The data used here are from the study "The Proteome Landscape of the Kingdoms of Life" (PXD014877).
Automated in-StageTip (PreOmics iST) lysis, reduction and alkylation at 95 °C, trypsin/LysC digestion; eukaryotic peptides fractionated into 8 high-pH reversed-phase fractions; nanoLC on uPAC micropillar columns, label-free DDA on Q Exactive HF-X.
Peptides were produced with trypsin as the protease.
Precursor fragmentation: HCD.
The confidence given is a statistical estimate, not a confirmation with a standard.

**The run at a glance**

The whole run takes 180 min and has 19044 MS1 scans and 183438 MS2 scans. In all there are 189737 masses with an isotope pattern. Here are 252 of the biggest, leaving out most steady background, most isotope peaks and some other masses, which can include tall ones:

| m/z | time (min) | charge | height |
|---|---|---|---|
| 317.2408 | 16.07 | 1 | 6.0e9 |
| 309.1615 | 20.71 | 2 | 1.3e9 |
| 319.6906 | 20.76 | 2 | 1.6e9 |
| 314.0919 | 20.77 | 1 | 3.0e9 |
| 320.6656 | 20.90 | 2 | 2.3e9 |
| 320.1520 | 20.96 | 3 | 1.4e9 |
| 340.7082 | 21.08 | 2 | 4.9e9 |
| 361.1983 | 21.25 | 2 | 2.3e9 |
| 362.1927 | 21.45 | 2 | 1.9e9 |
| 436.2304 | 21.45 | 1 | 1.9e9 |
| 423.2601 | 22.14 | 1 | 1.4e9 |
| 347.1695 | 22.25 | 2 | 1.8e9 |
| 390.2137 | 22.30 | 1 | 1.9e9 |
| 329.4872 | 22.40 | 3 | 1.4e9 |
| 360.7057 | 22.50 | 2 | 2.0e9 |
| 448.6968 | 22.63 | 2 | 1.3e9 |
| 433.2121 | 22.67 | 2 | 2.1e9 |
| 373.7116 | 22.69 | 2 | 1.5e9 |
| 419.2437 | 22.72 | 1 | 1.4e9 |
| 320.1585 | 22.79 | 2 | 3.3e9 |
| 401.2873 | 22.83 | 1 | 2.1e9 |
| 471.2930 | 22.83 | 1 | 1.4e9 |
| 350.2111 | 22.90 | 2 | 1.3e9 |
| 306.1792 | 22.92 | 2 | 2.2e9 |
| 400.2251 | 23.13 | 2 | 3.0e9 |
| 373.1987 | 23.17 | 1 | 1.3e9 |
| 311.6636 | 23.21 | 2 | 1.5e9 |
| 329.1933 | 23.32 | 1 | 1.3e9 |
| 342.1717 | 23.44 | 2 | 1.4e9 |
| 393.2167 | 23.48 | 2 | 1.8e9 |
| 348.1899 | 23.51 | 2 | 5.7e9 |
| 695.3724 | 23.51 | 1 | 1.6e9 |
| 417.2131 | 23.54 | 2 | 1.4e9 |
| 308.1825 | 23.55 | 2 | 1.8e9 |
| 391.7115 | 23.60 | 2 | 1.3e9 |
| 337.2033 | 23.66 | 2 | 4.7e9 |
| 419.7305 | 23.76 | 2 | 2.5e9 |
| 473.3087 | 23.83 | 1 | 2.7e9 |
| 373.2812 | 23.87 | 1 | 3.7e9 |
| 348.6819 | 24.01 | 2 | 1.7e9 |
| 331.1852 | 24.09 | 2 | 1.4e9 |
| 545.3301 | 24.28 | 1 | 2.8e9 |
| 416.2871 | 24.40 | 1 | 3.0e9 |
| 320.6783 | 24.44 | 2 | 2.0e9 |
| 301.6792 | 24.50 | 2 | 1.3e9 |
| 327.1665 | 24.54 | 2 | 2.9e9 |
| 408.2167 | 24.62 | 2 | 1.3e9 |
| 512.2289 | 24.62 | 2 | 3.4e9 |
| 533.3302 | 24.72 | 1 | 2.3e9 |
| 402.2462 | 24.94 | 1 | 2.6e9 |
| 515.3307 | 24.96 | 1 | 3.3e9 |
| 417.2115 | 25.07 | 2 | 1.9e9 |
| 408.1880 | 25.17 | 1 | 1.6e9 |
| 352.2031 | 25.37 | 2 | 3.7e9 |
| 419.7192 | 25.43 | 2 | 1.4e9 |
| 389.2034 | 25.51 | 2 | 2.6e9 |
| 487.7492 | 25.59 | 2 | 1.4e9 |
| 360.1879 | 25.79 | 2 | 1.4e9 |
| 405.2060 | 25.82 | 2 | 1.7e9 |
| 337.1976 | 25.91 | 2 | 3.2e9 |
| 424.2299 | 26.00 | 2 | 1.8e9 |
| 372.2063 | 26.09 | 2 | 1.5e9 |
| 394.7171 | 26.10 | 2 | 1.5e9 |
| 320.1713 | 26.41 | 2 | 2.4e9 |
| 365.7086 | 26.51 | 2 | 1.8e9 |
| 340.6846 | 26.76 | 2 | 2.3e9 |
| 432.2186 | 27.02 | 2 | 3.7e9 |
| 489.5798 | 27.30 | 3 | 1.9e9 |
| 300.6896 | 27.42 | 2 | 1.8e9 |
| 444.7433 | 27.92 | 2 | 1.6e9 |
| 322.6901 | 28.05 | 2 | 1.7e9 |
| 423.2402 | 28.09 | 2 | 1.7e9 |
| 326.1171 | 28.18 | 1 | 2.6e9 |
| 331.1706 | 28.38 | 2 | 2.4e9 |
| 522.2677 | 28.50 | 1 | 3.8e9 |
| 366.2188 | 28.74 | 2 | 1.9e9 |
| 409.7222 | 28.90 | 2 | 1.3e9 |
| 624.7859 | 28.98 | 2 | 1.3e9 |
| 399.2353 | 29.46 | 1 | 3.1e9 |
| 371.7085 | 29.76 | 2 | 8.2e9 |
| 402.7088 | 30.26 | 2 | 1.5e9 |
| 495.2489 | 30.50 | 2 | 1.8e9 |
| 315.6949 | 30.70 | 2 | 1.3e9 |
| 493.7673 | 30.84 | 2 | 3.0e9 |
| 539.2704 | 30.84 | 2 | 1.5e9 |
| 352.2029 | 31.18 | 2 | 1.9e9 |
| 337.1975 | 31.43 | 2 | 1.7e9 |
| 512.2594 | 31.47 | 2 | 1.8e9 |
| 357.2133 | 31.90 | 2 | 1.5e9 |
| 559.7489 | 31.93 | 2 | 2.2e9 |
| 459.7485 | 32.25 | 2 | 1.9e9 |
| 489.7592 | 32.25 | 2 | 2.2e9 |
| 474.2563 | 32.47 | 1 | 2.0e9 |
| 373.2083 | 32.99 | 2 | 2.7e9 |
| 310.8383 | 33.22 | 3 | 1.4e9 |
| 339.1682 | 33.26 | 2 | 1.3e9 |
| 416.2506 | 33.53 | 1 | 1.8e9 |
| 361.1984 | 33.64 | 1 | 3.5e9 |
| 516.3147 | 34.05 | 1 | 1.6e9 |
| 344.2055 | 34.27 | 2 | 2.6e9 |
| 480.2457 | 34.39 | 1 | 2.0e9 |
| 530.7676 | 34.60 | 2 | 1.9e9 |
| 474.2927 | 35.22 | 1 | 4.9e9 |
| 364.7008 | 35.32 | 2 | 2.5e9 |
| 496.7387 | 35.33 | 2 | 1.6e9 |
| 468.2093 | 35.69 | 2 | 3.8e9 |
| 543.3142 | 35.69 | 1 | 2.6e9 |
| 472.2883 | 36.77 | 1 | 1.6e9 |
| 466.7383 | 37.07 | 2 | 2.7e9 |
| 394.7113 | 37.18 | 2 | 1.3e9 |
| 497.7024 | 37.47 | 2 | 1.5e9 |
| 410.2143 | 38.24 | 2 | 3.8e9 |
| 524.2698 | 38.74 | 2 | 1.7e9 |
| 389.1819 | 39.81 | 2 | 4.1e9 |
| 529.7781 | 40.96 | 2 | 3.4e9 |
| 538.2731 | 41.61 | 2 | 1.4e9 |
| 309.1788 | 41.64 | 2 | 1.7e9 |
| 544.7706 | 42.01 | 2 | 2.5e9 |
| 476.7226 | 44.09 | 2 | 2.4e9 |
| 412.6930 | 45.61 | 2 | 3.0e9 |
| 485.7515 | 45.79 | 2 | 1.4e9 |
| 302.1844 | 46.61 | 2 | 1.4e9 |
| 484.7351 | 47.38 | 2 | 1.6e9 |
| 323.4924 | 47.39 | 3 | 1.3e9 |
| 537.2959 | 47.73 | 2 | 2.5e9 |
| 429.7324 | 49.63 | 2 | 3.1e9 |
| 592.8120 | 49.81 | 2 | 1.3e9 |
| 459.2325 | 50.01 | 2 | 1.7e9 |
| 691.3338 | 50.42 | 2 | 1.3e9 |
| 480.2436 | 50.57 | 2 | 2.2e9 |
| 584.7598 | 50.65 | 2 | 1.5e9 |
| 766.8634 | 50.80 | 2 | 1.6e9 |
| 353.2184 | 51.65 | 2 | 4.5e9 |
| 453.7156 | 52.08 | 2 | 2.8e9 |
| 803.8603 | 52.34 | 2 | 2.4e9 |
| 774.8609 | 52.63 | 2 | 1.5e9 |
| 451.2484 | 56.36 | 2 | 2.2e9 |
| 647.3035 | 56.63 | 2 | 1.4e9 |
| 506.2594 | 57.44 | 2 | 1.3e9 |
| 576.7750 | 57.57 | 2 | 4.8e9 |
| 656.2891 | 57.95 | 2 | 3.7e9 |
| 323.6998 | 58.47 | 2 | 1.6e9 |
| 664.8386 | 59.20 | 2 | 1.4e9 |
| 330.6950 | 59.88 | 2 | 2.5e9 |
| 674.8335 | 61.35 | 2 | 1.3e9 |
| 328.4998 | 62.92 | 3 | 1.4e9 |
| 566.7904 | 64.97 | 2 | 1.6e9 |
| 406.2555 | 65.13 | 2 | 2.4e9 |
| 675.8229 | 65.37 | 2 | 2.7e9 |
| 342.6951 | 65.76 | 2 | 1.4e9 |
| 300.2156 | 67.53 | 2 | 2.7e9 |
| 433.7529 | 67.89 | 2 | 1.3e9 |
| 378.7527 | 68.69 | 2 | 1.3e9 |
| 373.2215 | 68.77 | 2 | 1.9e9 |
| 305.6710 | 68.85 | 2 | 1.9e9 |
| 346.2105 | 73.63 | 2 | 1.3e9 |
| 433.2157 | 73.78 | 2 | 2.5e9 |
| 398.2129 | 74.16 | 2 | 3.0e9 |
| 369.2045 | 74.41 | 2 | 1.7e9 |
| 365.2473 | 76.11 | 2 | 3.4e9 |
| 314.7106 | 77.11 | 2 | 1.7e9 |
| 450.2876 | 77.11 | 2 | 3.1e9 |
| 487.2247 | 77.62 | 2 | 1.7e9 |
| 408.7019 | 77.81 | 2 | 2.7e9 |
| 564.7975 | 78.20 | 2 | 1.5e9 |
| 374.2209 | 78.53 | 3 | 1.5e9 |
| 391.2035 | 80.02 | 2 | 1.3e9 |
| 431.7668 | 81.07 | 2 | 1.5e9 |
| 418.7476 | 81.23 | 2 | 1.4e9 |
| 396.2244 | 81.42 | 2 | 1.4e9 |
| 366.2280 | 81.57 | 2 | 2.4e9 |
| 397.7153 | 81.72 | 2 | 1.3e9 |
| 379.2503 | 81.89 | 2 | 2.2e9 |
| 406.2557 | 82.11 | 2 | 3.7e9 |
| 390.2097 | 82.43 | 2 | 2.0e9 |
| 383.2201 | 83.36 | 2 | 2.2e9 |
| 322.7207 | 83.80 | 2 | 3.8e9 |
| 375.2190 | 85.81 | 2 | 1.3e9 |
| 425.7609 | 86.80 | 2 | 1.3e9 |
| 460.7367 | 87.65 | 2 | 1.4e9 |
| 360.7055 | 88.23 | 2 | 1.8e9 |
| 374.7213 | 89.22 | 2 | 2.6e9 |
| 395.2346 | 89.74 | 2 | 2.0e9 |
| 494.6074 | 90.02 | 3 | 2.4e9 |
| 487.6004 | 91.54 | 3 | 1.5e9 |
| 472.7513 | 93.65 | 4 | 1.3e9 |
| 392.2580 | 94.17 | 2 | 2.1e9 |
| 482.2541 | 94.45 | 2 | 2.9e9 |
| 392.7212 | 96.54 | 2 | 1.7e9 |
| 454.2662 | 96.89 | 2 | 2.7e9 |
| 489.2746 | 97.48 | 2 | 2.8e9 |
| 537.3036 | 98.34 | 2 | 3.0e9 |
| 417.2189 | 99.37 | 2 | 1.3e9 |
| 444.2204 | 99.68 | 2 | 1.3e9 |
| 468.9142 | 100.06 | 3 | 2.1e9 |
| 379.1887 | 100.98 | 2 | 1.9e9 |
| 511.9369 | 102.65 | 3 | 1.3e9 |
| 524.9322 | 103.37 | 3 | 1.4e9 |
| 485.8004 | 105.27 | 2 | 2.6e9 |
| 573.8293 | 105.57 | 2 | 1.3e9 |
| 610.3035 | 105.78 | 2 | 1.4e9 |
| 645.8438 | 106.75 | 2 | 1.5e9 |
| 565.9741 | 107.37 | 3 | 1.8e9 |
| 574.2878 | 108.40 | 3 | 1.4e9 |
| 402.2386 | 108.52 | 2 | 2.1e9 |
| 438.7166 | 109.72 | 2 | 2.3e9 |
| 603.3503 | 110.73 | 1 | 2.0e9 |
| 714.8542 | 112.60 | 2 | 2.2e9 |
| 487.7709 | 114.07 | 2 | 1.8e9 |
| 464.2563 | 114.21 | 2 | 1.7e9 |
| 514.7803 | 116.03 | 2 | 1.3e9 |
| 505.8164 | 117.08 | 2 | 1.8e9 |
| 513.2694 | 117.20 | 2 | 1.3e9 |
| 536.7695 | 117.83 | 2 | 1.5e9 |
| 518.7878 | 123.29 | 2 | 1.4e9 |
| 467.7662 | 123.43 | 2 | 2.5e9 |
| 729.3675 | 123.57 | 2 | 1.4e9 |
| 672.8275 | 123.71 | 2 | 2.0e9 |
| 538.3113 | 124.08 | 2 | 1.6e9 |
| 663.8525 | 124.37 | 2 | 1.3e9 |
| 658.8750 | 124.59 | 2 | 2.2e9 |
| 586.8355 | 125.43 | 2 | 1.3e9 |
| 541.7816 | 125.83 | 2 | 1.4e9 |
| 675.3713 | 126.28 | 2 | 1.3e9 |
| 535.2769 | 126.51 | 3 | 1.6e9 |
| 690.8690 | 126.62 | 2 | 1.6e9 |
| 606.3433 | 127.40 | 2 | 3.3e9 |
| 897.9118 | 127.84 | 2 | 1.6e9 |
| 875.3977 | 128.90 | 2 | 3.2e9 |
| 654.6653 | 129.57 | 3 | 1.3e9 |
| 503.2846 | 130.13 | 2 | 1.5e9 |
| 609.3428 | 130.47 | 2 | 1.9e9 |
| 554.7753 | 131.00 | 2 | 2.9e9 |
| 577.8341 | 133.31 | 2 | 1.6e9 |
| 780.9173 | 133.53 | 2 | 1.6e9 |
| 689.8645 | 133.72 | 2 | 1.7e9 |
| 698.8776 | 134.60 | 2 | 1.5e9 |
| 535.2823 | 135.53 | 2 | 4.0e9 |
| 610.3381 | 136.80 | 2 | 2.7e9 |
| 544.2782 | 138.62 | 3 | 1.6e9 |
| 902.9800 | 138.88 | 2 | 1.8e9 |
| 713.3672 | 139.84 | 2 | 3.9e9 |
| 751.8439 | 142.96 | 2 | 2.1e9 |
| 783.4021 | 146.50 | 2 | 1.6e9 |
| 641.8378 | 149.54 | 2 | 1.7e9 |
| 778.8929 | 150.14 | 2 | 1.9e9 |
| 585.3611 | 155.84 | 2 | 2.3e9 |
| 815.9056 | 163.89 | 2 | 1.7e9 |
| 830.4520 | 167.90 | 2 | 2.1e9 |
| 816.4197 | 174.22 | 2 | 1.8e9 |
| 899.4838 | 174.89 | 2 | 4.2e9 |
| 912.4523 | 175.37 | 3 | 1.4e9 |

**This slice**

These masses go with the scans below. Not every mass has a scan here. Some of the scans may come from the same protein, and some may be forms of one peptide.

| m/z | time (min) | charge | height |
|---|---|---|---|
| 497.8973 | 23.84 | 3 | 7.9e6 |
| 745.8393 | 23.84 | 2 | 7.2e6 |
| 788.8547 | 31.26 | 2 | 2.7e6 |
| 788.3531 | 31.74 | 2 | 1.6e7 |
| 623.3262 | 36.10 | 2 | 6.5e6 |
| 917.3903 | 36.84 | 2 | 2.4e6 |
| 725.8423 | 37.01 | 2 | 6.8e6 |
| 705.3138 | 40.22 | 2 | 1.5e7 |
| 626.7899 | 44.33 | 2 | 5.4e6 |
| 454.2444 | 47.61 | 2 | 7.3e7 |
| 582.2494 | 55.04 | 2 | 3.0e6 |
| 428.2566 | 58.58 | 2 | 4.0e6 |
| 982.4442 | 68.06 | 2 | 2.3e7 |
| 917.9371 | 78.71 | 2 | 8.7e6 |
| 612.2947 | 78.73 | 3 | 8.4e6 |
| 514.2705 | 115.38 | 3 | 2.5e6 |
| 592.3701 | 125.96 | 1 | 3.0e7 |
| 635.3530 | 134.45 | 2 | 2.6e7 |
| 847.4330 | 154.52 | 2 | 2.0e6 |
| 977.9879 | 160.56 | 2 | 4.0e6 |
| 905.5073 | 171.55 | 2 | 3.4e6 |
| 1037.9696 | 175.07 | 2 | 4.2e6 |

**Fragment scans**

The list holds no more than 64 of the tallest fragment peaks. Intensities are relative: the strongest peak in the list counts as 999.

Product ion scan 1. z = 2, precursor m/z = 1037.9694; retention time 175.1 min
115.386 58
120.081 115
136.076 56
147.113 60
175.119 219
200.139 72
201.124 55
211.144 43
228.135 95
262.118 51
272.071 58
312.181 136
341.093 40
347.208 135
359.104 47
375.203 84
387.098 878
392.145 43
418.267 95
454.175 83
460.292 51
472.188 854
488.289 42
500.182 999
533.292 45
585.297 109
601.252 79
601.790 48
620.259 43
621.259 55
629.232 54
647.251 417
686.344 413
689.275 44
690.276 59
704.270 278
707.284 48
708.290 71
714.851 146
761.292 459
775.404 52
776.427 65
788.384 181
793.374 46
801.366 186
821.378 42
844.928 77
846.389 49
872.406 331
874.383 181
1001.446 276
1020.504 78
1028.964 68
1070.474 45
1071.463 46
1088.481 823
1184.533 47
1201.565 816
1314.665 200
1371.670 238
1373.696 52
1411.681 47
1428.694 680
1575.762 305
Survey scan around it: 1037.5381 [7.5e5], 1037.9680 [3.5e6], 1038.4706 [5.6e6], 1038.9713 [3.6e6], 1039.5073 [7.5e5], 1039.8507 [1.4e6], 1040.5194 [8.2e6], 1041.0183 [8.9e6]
Best candidate: C[Pyro-carbamidomethyl]AGDIFGGILSEADTLC[Carbamidomethyl]HR
Confidence in the match: fair
Fragment ions: 120.081 is imm F | 175.119 is y1 | 201.124 is int(LS) | 228.135 is int(GGI) | 262.118 is int(FGG) | 272.071 is b3 | 312.181 is y2 | 359.104 is a4 | 375.203 is int(IFGG) | 387.098 is b4 | 472.188 is a5 | 500.182 is b5 | 585.297 is y4 | 647.251 is b6 | 686.344 is y5 | 704.270 is b7 | 714.851 is y13++ | 761.292 is b8 | 788.384 is y14++ | 801.366 is y6 | 844.928 is y15++ | 872.406 is y7 | 874.383 is b9 | 1001.446 is y8 | 1028.964 is precursor-H2O++ | 1070.474 is y9-H2O | 1071.463 is y9-NH3 | 1088.481 is y9 | 1184.533 is y10-NH3 | 1201.565 is y10 | 1371.670 is y12 | 1428.694 is y13 | 1575.762 is y14

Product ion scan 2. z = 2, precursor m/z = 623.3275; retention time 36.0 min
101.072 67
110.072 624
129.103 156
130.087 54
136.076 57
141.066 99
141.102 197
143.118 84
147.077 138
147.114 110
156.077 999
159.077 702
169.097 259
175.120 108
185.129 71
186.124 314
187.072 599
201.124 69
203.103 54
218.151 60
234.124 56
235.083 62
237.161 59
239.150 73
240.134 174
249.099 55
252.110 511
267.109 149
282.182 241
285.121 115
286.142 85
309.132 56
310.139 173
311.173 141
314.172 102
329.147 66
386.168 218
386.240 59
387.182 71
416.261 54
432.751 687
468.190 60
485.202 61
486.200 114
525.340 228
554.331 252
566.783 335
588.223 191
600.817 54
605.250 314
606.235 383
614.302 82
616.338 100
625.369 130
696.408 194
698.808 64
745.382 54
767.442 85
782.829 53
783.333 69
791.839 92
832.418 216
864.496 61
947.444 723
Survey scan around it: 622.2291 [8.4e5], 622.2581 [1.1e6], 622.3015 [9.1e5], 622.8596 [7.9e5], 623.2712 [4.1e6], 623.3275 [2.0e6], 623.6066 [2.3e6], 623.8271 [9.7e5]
Best candidate: LK[Carbamidomethyl]DSEAELQR
Confidence in the match: tentative
Fragment ions: 101.072 is imm Q | 175.120 is y1 | 282.182 is b2-NH3 | 386.240 is a3 | 416.261 is y3 | 566.783 is y9++ | 616.338 is y5 | 745.382 is y6 | 832.418 is y7 | 947.444 is y8

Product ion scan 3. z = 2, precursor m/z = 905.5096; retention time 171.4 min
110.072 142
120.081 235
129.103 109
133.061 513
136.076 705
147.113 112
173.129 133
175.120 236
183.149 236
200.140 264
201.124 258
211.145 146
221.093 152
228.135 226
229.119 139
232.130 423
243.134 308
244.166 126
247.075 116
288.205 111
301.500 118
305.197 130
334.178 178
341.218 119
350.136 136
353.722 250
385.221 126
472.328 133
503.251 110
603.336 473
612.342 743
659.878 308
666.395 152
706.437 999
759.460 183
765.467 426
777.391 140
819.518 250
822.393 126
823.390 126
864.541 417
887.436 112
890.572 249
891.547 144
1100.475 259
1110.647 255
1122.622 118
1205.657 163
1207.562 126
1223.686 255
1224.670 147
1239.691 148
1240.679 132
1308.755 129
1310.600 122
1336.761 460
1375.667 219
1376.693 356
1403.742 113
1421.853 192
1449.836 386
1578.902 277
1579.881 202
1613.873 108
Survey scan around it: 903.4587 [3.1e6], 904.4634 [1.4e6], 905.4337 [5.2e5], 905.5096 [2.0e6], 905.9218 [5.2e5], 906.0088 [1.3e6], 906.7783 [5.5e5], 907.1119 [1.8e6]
Best candidate: DRLPLAVVGSNTIIEVN
Confidence in the match: firm
Fragment ions: 133.061 is y1 | 232.130 is y2 | 385.221 is b3 | 603.336 is b12-H2O++ | 612.342 is b12++ | 659.878 is b13-H2O++ | 666.395 is b6 | 765.467 is b7 | 864.541 is b8 | 1122.622 is b11 | 1205.657 is b12-H2O | 1223.686 is b12 | 1336.761 is b13 | 1421.853 is a14 | 1449.836 is b14 | 1578.902 is b15

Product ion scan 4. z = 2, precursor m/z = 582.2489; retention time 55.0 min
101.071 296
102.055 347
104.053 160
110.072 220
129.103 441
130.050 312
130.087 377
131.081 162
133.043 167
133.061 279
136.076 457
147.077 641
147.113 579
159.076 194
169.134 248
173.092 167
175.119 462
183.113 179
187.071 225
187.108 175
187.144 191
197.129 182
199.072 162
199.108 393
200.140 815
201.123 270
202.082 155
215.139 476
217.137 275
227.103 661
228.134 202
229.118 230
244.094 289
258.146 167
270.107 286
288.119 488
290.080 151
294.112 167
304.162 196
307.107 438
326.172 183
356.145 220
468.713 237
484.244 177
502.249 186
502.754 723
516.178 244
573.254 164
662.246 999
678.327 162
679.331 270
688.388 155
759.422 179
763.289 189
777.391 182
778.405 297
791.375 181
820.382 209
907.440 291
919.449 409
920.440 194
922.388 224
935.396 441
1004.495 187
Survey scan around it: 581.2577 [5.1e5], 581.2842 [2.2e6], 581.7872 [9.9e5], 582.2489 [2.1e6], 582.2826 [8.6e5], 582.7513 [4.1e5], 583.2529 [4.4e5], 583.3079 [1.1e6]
Best candidate: ADTLTPEEC[Carbamidomethyl]Q
Confidence in the match: firm
Fragment ions: 101.071 is imm Q | 102.055 is imm E | 130.050 is y1-NH3 | 133.043 is imm C(cam) | 147.077 is y1 | 159.076 is a2 | 187.071 is b2 | 270.107 is b3-H2O | 288.119 is b3 | 290.080 is y2-NH3 | 307.107 is y2 | 356.145 is int(PEE) | 484.244 is b5-H2O | 502.249 is b5 | 516.178 is int(PEEC[Carbamidomethyl]) | 662.246 is y5 | 763.289 is y6

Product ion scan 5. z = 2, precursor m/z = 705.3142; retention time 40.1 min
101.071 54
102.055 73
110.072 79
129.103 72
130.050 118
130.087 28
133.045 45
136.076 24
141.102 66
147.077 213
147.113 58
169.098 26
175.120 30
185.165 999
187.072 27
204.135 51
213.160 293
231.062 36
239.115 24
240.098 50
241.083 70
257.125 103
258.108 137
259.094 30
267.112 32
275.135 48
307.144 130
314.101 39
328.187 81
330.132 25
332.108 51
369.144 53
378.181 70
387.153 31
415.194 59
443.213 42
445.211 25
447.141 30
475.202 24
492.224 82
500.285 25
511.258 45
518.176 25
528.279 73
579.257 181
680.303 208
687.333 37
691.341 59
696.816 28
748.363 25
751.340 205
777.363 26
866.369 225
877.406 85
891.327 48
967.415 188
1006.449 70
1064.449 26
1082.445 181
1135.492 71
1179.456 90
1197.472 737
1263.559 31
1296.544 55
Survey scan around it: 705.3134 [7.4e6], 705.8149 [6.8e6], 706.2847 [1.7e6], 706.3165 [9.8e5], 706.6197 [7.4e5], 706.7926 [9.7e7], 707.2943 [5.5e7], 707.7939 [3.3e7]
Best candidate: LVDDTDATSNAC[Carbamidomethyl]K
Confidence in the match: firm
Fragment ions: 129.103 is y1-H2O | 130.087 is y1-NH3 | 147.113 is y1 | 185.165 is a2 | 187.072 is int(DA) | 213.160 is b2 | 231.062 is int(DD) | 307.144 is y2 | 314.101 is int(DDT-H2O) | 328.187 is b3 | 330.132 is int(VDD) | 332.108 is int(DDT) | 378.181 is y3 | 443.213 is b4 | 475.202 is y4-NH3 | 492.224 is y4 | 579.257 is y5 | 680.303 is y6 | 751.340 is y7 | 866.369 is y8 | 967.415 is y9 | 1082.445 is y10 | 1179.456 is y11-H2O | 1197.472 is y11 | 1296.544 is y12

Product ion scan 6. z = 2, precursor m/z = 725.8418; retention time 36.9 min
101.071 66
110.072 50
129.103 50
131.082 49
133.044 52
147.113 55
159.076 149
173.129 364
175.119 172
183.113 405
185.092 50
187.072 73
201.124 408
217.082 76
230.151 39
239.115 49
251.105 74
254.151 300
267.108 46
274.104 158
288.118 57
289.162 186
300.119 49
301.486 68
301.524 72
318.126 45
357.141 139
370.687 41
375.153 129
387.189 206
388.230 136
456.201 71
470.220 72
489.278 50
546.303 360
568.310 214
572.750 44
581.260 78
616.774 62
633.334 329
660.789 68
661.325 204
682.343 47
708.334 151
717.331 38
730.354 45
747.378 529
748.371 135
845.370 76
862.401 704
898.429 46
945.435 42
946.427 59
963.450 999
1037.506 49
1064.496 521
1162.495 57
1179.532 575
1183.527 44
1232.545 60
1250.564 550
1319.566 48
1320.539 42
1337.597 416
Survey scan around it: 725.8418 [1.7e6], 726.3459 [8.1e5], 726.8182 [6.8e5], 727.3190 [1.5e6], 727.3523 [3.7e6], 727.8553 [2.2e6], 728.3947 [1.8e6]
Best candidate: ISADTTDNSGTVNR
Confidence in the match: firm
Fragment ions: 131.082 is int(SA-CO) | 159.076 is int(SA) | 173.129 is a2 | 175.119 is y1 | 183.113 is b2-H2O | 187.072 is int(AD) | 201.124 is b2 | 217.082 is int(DT) | 254.151 is b3-H2O | 274.104 is int(SAD) | 288.118 is int(ADT) | 289.162 is y2 | 375.153 is int(SADT) | 387.189 is b4 | 388.230 is y3 | 470.220 is b5-H2O | 489.278 is y4 | 546.303 is y5 | 581.260 is y11-H2O++ | 616.774 is y12-H2O++ | 633.334 is y6 | 660.789 is y13-NH3++ | 717.331 is precursor-NH3++ | 730.354 is y7-NH3 | 747.378 is y7 | 845.370 is y8-NH3 | 862.401 is y8 | 945.435 is y9-H2O | 946.427 is y9-NH3 | 963.450 is y9 | 1064.496 is y10 | 1162.495 is y11-NH3 | 1179.532 is y11 | 1232.545 is y12-H2O | 1250.564 is y12 | 1319.566 is y13-H2O | 1337.597 is y13

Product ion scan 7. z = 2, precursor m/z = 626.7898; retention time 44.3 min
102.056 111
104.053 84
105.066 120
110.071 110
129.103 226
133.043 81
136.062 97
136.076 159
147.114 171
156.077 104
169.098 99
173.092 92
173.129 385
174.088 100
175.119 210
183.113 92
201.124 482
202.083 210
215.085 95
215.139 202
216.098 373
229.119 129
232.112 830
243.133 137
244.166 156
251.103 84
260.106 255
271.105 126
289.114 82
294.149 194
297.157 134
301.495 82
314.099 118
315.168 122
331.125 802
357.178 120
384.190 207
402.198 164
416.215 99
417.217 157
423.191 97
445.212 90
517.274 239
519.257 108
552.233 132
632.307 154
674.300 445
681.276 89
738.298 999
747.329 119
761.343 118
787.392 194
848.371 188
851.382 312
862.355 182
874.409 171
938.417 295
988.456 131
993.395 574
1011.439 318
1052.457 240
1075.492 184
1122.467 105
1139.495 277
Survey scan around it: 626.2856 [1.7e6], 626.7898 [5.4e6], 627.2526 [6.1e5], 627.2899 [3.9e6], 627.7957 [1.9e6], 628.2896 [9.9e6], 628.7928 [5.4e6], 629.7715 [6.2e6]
Best candidate: LSNSLGEEEM[Oxidation]K
Confidence in the match: firm
Fragment ions: 102.056 is imm E | 104.053 is imm M | 129.103 is y1-H2O | 147.114 is y1 | 173.129 is a2 | 183.113 is b2-H2O | 201.124 is b2 | 271.105 is int(SNS-H2O) | 289.114 is int(SNS) | 294.149 is y2 | 297.157 is b3-H2O | 315.168 is b3 | 384.190 is b4-H2O | 402.198 is b4 | 423.191 is y3 | 552.233 is y4 | 674.300 is y6-CH4SO | 681.276 is y5 | 738.298 is y6 | 851.382 is y7 | 938.417 is y8 | 988.456 is y9-CH4SO | 1052.457 is y9 | 1075.492 is y10-CH4SO | 1122.467 is y10-NH3 | 1139.495 is y10

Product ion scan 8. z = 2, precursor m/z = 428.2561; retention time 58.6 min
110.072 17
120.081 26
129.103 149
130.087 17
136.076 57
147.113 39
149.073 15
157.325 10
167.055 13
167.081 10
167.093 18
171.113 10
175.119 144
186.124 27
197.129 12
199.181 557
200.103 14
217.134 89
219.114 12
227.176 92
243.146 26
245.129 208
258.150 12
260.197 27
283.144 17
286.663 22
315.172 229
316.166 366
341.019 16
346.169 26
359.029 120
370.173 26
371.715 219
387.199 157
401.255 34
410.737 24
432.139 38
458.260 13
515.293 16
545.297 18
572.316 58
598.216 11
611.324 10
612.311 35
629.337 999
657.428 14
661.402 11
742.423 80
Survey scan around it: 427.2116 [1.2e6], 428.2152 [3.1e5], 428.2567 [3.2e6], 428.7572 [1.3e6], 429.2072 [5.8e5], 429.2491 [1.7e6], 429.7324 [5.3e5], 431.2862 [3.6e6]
Best candidate: LLNKDPR
Confidence in the match: tentative
Competing matches: LINKDPR - tentative
The I/L forms fit the peaks equally well.
Fragment ions (top candidate): 175.119 is y1 | 199.181 is a2 | 227.176 is b2 | 243.146 is int(NK) | 258.150 is y4++ | 315.172 is y5++ | 370.173 is y3-NH3 | 371.715 is y6++ | 387.199 is y3 | 515.293 is y4 | 611.324 is y5-H2O | 612.311 is y5-NH3 | 629.337 is y5 | 742.423 is y6

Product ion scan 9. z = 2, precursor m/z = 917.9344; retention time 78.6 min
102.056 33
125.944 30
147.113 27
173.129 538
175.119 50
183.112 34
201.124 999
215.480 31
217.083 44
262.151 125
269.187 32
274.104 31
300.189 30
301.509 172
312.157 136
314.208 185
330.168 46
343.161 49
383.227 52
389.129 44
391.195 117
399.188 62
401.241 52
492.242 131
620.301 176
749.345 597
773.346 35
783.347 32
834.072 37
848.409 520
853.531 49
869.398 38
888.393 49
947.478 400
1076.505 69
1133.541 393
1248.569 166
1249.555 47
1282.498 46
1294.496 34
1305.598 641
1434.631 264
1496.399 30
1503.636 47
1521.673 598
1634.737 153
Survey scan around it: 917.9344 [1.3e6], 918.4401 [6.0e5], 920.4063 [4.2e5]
Best candidate: TVISEGDGEVVEQTESR
Confidence in the match: firm
Fragment ions: 102.056 is imm E | 173.129 is a2 | 175.119 is y1 | 183.112 is b2-H2O | 201.124 is b2 | 217.083 is int(SE) | 262.151 is y2 | 274.104 is int(SEG) | 312.157 is int(ISE-H2O) | 314.208 is b3 | 330.168 is int(ISE) | 383.227 is b4-H2O | 389.129 is int(SEGD) | 391.195 is y3 | 401.241 is b4 | 492.242 is y4 | 620.301 is y5 | 749.345 is y6 | 848.409 is y7 | 888.393 is b9 | 947.478 is y8 | 1133.541 is y10 | 1248.569 is y11 | 1305.598 is y12 | 1434.631 is y13 | 1521.673 is y14 | 1634.737 is y15

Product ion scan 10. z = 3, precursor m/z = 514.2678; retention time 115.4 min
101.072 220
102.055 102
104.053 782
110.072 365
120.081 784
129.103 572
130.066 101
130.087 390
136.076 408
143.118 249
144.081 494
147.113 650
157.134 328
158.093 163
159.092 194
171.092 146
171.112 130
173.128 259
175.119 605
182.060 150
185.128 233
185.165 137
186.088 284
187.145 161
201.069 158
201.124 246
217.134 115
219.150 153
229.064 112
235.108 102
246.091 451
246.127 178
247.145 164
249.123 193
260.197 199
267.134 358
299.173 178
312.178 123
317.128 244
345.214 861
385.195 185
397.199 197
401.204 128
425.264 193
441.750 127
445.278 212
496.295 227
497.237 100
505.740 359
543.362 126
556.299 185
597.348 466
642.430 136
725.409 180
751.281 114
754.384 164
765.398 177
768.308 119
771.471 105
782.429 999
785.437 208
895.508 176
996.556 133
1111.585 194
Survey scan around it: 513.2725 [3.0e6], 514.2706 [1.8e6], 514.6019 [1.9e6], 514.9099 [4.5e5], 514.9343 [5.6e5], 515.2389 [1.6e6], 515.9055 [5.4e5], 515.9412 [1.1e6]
Best candidate: MNALDTLGQTALHR
Confidence in the match: firm
Fragment ions: 101.072 is imm Q | 104.053 is imm M | 110.072 is imm H | 158.093 is y1-NH3 | 175.119 is y1 | 229.064 is b2-NH3 | 246.091 is b2 | 299.173 is y5++ | 312.178 is y2 | 317.128 is b3 | 401.204 is int(ALDT) | 425.264 is y3 | 496.295 is y4 | 556.299 is y10++ | 597.348 is y5 | 725.409 is y6 | 765.398 is y7-NH3 | 782.429 is y7 | 895.508 is y8 | 996.556 is y9 | 1111.585 is y10

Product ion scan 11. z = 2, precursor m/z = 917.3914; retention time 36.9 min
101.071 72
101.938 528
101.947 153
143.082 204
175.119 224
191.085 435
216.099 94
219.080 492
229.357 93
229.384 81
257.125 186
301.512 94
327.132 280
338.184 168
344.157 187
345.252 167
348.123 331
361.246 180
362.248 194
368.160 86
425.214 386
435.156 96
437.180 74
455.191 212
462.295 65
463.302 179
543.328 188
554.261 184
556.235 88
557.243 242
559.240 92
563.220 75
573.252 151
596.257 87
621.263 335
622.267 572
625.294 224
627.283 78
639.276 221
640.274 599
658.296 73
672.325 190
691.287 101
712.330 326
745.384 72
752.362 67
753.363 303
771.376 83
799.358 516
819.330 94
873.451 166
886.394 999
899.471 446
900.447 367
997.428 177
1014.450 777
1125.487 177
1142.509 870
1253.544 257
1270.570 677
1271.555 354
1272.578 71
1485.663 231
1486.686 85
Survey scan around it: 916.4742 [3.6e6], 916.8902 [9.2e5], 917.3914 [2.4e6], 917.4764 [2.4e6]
Best candidate: SMESQQQQSSSAESYR as its M+1 isotope
Confidence in the match: firm
Fragment ions: 101.071 is imm Q | 175.119 is y1 | 191.085 is a2 | 216.099 is int(SQ) | 219.080 is b2 | 257.125 is int(QQ) | 338.184 is y2 | 344.157 is int(SQQ) | 348.123 is b3 | 425.214 is y3 | 435.156 is b4 | 554.261 is y4 | 563.220 is b5 | 625.294 is y5 | 627.283 is y11-NH3++ | 712.330 is y6 | 799.358 is y7 | 819.330 is b7 | 886.394 is y8 | 997.428 is y9-NH3 | 1014.450 is y9 | 1125.487 is y10-NH3 | 1142.509 is y10 | 1253.544 is y11-NH3 | 1270.570 is y11 | 1485.663 is y13

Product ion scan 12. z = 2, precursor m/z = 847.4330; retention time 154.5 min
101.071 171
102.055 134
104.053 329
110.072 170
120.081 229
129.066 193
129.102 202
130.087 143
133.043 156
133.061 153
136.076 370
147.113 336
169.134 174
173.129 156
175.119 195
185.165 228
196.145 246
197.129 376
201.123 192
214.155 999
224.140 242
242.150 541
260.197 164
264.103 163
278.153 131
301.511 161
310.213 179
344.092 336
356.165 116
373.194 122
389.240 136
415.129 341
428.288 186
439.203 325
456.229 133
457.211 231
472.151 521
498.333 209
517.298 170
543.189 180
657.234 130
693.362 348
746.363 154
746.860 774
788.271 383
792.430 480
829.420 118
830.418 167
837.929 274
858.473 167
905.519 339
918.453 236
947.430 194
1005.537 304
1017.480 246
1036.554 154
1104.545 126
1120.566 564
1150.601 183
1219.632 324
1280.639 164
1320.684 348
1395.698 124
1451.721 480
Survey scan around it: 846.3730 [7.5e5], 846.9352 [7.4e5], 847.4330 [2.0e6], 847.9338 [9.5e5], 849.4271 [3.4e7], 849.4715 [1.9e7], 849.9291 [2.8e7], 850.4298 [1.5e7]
Best candidate: EIMTVDFNNLQELK
Confidence in the match: good
Fragment ions: 101.071 is imm Q | 102.055 is a1 | 104.053 is imm M | 120.081 is imm F | 129.102 is y1-H2O | 130.087 is y1-NH3 | 147.113 is y1 | 260.197 is y2 | 356.165 is b3-H2O | 389.240 is y3 | 457.211 is b4-H2O | 517.298 is y4 | 858.473 is y7 | 1005.537 is y8 | 1120.566 is y9 | 1219.632 is y10 | 1320.684 is y11 | 1451.721 is y12

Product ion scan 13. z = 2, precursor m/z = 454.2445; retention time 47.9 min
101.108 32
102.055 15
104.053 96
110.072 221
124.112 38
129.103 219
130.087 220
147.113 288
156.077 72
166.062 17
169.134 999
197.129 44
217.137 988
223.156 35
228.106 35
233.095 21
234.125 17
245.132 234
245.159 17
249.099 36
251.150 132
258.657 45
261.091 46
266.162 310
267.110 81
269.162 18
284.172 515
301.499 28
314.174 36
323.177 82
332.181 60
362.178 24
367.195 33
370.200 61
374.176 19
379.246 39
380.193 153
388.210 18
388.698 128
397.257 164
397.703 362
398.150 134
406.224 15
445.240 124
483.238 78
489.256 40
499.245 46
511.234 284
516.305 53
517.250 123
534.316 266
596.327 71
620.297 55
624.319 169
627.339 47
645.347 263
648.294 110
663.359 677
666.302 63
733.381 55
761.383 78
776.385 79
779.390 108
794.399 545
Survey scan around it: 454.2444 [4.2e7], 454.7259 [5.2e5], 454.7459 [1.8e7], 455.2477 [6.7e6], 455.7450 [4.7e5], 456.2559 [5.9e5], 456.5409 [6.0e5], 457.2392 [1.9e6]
Best candidate: FPEHHIK
Confidence in the match: tentative
Competing matches: LMEC[Carbamidomethyl]KVK - speculative
The evidence is split between these peptides.
Fragment ions (top candidate): 101.108 is imm K | 102.055 is imm E | 110.072 is imm H | 129.103 is y1-H2O | 130.087 is y1-NH3 | 147.113 is y1 | 217.137 is a2 | 223.156 is int(HI-CO) | 245.132 is b2 | 249.099 is int(EH-H2O) | 251.150 is int(HI) | 267.110 is int(EH) | 323.177 is y5-H2O++ | 332.181 is y5++ | 374.176 is b3 | 379.246 is y3-H2O | 388.210 is int(HHI) | 397.257 is y3 | 445.240 is precursor-H2O++ | 483.238 is a4 | 511.234 is b4 | 516.305 is y4-H2O | 534.316 is y4 | 620.297 is a5 | 645.347 is y5-H2O | 648.294 is b5 | 663.359 is y5 | 733.381 is a6 | 761.383 is b6

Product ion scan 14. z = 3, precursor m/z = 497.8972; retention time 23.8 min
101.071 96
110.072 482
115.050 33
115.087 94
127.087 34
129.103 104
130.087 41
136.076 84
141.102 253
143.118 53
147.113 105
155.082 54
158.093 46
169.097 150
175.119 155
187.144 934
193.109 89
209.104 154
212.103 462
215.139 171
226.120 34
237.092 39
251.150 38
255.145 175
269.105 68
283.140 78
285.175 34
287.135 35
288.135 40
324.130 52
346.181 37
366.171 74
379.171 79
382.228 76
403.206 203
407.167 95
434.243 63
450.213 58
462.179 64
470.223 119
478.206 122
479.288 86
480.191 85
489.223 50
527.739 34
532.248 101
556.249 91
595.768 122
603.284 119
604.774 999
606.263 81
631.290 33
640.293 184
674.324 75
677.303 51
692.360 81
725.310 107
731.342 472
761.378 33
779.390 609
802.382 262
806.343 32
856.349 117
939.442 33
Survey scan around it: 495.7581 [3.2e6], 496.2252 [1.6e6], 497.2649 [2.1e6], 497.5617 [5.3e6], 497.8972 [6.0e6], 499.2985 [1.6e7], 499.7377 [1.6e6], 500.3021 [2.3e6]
Best candidate: GGPAPGDHAGAAEGGGGR as its M+1 isotope
Confidence in the match: firm
Fragment ions: 110.072 is imm H | 115.050 is b2 | 127.087 is int(GP-CO) | 141.102 is int(PA-CO) | 155.082 is int(GP) | 158.093 is y1-NH3 | 169.097 is int(PA) | 175.119 is y1 | 209.104 is int(HA) | 212.103 is b3 | 226.120 is int(GPA) | 255.145 is a4 | 283.140 is b4 | 324.130 is int(DHA) | 346.181 is y4 | 403.206 is y5 | 407.167 is int(PGDH) | 470.223 is y11++ | 478.206 is int(PGDHA) | 527.739 is y12++ | 532.248 is y6 | 556.249 is y13++ | 595.768 is y14-H2O++ | 603.284 is y7 | 604.774 is y14++ | 631.290 is y15-H2O++ | 640.293 is y15++ | 674.324 is y8 | 731.342 is y9 | 802.382 is y10 | 939.442 is y11

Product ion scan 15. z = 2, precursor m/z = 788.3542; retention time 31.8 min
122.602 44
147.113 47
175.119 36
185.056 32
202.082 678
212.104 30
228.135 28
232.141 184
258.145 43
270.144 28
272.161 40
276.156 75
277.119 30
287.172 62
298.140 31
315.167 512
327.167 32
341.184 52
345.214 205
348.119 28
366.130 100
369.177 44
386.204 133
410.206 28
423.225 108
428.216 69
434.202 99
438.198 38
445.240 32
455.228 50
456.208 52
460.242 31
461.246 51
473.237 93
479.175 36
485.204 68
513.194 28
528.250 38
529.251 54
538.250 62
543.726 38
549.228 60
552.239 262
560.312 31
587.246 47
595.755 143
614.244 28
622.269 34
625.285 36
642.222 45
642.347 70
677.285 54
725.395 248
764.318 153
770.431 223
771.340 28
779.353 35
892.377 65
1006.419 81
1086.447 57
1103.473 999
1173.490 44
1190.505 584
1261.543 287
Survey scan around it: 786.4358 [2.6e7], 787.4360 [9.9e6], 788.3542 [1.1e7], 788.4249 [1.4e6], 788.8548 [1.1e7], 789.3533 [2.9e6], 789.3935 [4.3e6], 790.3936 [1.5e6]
Best candidate: SNLASPNQSQDSDGR
Confidence in the match: firm
Fragment ions: 175.119 is y1 | 185.056 is b2-NH3 | 202.082 is b2 | 212.104 is int(PN) | 228.135 is int(NL) | 232.141 is y2 | 272.161 is int(LAS) | 287.172 is a3 | 298.140 is b3-NH3 | 315.167 is b3 | 369.177 is b4-NH3 | 386.204 is b4 | 434.202 is y4 | 445.240 is a5 | 455.228 is b5-H2O | 456.208 is b5-NH3 | 473.237 is b5 | 543.726 is y10-NH3++ | 549.228 is y5 | 552.239 is y10++ | 587.246 is y11-NH3++ | 595.755 is y11++ | 622.269 is y12-H2O++ | 677.285 is y6 | 764.318 is y7 | 779.353 is precursor-H2O++ | 892.377 is y8 | 1006.419 is y9 | 1086.447 is y10-NH3 | 1103.473 is y10 | 1190.505 is y11 | 1261.543 is y12

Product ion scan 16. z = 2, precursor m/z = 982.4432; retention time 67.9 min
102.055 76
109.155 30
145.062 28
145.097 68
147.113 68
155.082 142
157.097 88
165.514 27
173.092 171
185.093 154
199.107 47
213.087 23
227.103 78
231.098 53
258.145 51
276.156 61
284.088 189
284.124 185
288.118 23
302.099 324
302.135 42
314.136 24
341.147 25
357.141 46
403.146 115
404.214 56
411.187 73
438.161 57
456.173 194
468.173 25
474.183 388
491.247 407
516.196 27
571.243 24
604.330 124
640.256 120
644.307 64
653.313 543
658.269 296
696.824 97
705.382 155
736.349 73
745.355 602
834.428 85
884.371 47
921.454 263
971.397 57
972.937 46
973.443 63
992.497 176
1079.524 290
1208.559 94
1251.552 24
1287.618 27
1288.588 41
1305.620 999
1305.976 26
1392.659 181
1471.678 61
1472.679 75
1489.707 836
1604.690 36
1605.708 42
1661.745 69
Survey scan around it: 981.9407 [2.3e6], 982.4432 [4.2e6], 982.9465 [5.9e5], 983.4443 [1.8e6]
Best candidate: ATEGDPSPESASETISQEK as its M+1 isotope
Confidence in the match: firm
Fragment ions: 102.055 is imm E | 145.097 is a2 | 147.113 is y1 | 155.082 is b2-H2O | 157.097 is int(PS-CO) | 173.092 is b2 | 185.093 is int(PS) | 199.107 is int(PE-CO) | 213.087 is int(DP) | 227.103 is int(PE) | 231.098 is int(TE) | 258.145 is y2-H2O | 276.156 is y2 | 284.088 is int(EGD-H2O) | 284.124 is b3-H2O | 288.118 is int(TEG) | 302.099 is int(EGD) | 302.135 is b3 | 314.136 is int(SPE) | 341.147 is b4-H2O | 357.141 is int(GDPS) | 403.146 is int(TEGD) | 404.214 is y3 | 411.187 is int(PSPE) | 456.173 is b5-H2O | 474.183 is b5 | 491.247 is y4 | 604.330 is y5 | 640.256 is b7-H2O | 644.307 is y12-H2O++ | 653.313 is y12++ | 658.269 is b7 | 696.824 is y13++ | 705.382 is y6 | 736.349 is y14-H2O++ | 745.355 is y14++ | 834.428 is y7 | 884.371 is b9 | 921.454 is y8 | 971.397 is b10 | 972.937 is precursor-H2O++ | 973.443 is precursor-H2O++ M+1 | 992.497 is y9 | 1079.524 is y10 | 1208.559 is y11 | 1287.618 is y12-H2O | 1288.588 is y12-NH3 | 1305.620 is y12 | 1392.659 is y13 | 1472.679 is y14-NH3 | 1489.707 is y14 | 1661.745 is y16

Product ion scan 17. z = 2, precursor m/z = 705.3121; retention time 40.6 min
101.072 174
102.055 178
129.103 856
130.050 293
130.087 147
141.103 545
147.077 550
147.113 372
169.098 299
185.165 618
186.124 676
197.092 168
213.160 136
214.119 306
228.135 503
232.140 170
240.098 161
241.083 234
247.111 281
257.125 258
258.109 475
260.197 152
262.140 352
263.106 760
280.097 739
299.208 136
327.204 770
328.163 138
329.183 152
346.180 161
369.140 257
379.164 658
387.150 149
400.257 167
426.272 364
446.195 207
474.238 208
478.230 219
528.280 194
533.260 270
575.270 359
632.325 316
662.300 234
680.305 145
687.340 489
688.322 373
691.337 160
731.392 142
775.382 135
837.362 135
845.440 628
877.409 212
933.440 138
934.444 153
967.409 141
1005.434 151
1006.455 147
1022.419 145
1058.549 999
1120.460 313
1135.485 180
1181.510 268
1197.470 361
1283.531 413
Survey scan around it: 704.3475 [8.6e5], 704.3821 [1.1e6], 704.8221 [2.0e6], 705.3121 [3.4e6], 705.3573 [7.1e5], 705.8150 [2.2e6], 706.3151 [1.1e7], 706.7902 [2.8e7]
Same precursor as scan 5. Recurring here: scan 5's b2, y1, y6, y9 and y11.
Best candidate: LVDDTDATSNAC[Carbamidomethyl]K
Confidence in the match: good
Fragment ions: 129.103 is y1-H2O | 130.087 is y1-NH3 | 147.113 is y1 | 185.165 is a2 | 213.160 is b2 | 662.300 is y6-H2O | 680.305 is y6 | 967.409 is y9 | 1197.470 is y11
Likely interfering peptide: KYDDDISPSEDK [z=2] - 262.140 is y2 | 575.270 is y5 | 775.382 is y7 | 837.362 is b7 | 1005.434 is y9 | 1120.460 is y10 | 1283.531 is y11

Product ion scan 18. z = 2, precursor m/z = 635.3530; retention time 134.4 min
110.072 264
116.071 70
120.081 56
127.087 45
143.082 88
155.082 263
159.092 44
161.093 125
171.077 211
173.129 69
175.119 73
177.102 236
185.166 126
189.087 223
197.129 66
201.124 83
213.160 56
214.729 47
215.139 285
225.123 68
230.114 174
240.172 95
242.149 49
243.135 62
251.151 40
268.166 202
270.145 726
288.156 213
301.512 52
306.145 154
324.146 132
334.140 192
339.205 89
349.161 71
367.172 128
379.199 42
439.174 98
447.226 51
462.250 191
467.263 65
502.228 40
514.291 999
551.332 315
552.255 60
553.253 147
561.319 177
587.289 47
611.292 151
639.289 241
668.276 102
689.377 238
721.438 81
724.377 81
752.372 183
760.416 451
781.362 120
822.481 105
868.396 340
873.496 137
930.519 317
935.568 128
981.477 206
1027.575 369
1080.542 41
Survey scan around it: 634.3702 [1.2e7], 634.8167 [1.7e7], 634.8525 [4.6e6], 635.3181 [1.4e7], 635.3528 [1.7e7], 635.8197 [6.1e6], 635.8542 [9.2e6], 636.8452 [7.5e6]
Best candidate: ELPGLAQVGVMR
Confidence in the match: firm
Fragment ions: 175.119 is y1 | 215.139 is a2 | 225.123 is b2-H2O | 242.149 is int(GLA) | 243.135 is b2 | 268.166 is int(LPG) | 339.205 is int(PGLA) | 379.199 is b4-H2O | 462.250 is y4 | 467.263 is int(PGLAQ) | 514.291 is y10++ | 561.319 is y5 | 689.377 is y6 | 760.416 is y7 | 873.496 is y8 | 930.519 is y9 | 1027.575 is y10

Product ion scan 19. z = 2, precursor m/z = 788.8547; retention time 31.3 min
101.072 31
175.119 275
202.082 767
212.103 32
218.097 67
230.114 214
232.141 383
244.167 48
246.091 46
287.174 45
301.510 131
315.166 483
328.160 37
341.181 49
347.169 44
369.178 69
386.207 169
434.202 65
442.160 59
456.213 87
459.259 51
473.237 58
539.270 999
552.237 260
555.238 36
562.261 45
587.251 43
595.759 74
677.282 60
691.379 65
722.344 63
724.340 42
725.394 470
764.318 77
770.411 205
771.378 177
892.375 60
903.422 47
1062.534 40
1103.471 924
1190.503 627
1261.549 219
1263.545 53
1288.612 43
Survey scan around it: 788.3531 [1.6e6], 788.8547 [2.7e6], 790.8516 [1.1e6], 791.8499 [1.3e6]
Best candidate: SNLASPNQSQDSDGR as its M+1 isotope
Confidence in the match: firm
Fragment ions: 101.072 is imm Q | 175.119 is y1 | 202.082 is b2 | 212.103 is int(PN) | 232.141 is y2 | 287.174 is a3 | 315.166 is b3 | 347.169 is y3 | 369.178 is b4-NH3 | 386.207 is b4 | 434.202 is y4 | 456.213 is b5-NH3 | 473.237 is b5 | 552.237 is y10++ | 587.251 is y11-NH3++ | 595.759 is y11++ | 677.282 is y6 | 764.318 is y7 | 892.375 is y8 | 1103.471 is y10 | 1190.503 is y11 | 1261.549 is y12

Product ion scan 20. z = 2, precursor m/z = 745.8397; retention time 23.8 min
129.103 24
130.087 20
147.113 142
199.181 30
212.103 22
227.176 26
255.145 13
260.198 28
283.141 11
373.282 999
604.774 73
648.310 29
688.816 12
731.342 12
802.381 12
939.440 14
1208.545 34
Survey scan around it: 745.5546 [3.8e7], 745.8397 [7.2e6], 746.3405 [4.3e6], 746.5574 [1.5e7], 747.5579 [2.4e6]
Best candidate: GGPAPGDHAGAAEGGGGR
Confidence in the match: good
Fragment ions: 212.103 is b3 | 255.145 is a4 | 283.141 is b4 | 604.774 is y14++ | 688.816 is y16++ | 731.342 is y9 | 802.381 is y10 | 939.440 is y11 | 1208.545 is y14

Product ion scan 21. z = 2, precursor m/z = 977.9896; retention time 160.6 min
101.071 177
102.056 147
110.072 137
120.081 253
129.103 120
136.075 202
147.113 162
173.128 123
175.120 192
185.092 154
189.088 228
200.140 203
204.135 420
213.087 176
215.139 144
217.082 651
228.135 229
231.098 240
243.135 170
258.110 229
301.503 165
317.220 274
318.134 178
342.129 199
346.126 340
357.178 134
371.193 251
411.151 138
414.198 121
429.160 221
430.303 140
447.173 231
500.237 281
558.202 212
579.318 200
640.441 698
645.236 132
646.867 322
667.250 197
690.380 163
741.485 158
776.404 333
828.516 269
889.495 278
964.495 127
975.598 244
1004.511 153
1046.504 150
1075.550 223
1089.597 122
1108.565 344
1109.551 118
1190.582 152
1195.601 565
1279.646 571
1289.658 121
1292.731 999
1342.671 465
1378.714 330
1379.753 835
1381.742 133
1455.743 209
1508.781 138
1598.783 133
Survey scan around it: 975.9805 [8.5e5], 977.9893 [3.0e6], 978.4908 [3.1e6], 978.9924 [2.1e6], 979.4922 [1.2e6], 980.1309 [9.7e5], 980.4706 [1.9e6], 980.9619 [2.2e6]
Best candidate: NLEGYVGFAN[Deamidated]LPNQVYR
Confidence in the match: firm
Fragment ions: 101.071 is imm Q | 102.056 is imm E | 120.081 is imm F | 136.075 is imm Y | 175.120 is y1 | 200.140 is a2 | 228.135 is b2 | 357.178 is b3 | 414.198 is b4 | 776.404 is y6 | 889.495 is y7 | 1004.511 is y8 | 1075.550 is y9 | 1279.646 is y11 | 1378.714 is y12 | 1598.783 is y14

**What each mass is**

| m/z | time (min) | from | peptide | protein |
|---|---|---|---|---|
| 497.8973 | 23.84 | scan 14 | GGPAPGDHAGAAEGGGGR as its M+1 isotope | NHSL1 |
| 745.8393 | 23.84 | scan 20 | GGPAPGDHAGAAEGGGGR | NHSL1 |
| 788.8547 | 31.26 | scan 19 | SNLASPNQSQDSDGR as its M+1 isotope | NHSL1 |
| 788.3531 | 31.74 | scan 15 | SNLASPNQSQDSDGR | NHSL1 |
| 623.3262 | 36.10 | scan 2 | LK[Carbamidomethyl]DSEAELQR (only a guess) | SEPTIN7, if the peptide is right |
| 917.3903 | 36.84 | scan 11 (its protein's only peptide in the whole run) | SMESQQQQSSSAESYR as its M+1 isotope | TTK (rests on one peptide) |
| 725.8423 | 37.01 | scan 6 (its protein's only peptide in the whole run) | ISADTTDNSGTVNR | TTK (rests on one peptide) |
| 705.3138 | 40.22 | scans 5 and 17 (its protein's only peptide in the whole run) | LVDDTDATSNAC[Carbamidomethyl]K | LEPROTL1 (rests on one peptide) |
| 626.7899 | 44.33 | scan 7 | LSNSLGEEEM[Oxidation]K | NHSL1 |
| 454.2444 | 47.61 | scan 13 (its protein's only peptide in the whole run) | FPEHHIK (only a guess) | Protein NAP1 (D7T9L3), if the peptide is right (rests on one peptide) |
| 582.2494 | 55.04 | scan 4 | ADTLTPEEC[Carbamidomethyl]Q | SEPTIN7 |
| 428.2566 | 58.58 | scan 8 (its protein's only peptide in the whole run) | LLNKDPR (only a guess) | CRK5, if the peptide is right (rests on one peptide) |
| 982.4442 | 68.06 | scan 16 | ATEGDPSPESASETISQEK as its M+1 isotope | NHSL1 |
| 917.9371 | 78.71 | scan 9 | TVISEGDGEVVEQTESR | NHSL1 |
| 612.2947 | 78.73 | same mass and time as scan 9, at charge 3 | TVISEGDGEVVEQTESR | NHSL1 |
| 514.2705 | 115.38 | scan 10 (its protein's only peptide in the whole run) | MNALDTLGQTALHR | TNKS (rests on one peptide) |
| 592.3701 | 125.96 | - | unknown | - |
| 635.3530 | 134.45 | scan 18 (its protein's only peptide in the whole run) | ELPGLAQVGVMR | General transcription factor IIH subunit 4 (A0A8V0X4X9) (rests on one peptide) |
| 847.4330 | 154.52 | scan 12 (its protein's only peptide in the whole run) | EIMTVDFNNLQELK | PRMT9 (rests on one peptide) |
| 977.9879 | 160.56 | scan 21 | NLEGYVGFAN[Deamidated]LPNQVYR | SEPTIN7 |
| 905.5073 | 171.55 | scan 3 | DRLPLAVVGSNTIIEVN | SEPTIN7 |
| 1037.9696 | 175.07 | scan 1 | C[Pyro-carbamidomethyl]AGDIFGGILSEADTLC[Carbamidomethyl]HR (uncertain) | NHSL1, if the peptide is right |

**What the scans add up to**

- Scans 3, 4 and 21: 3 peptides of Septin-7 (SEPTIN7, Q16181, Homo sapiens). These scans cover residues 26-42, 196-205 and 242-258 of its 437 residues. Scan 2 may belong here too.
- Scans 6 and 11: 2 peptides of Dual specificity protein kinase TTK (TTK, A0A8V0XCY6). These scans cover residues 44-57 and 392-407 of its 880 residues.
- Scans 7, 9, 14, 15, 16, 19 and 20: 5 peptides of NHS like 1 (NHSL1, A0A8V0XJ36). These scans cover residues 25-42, 621-635, 1187-1205, 1224-1234 and 1666-1682 of its 1745 residues. Scan 1 may belong here too.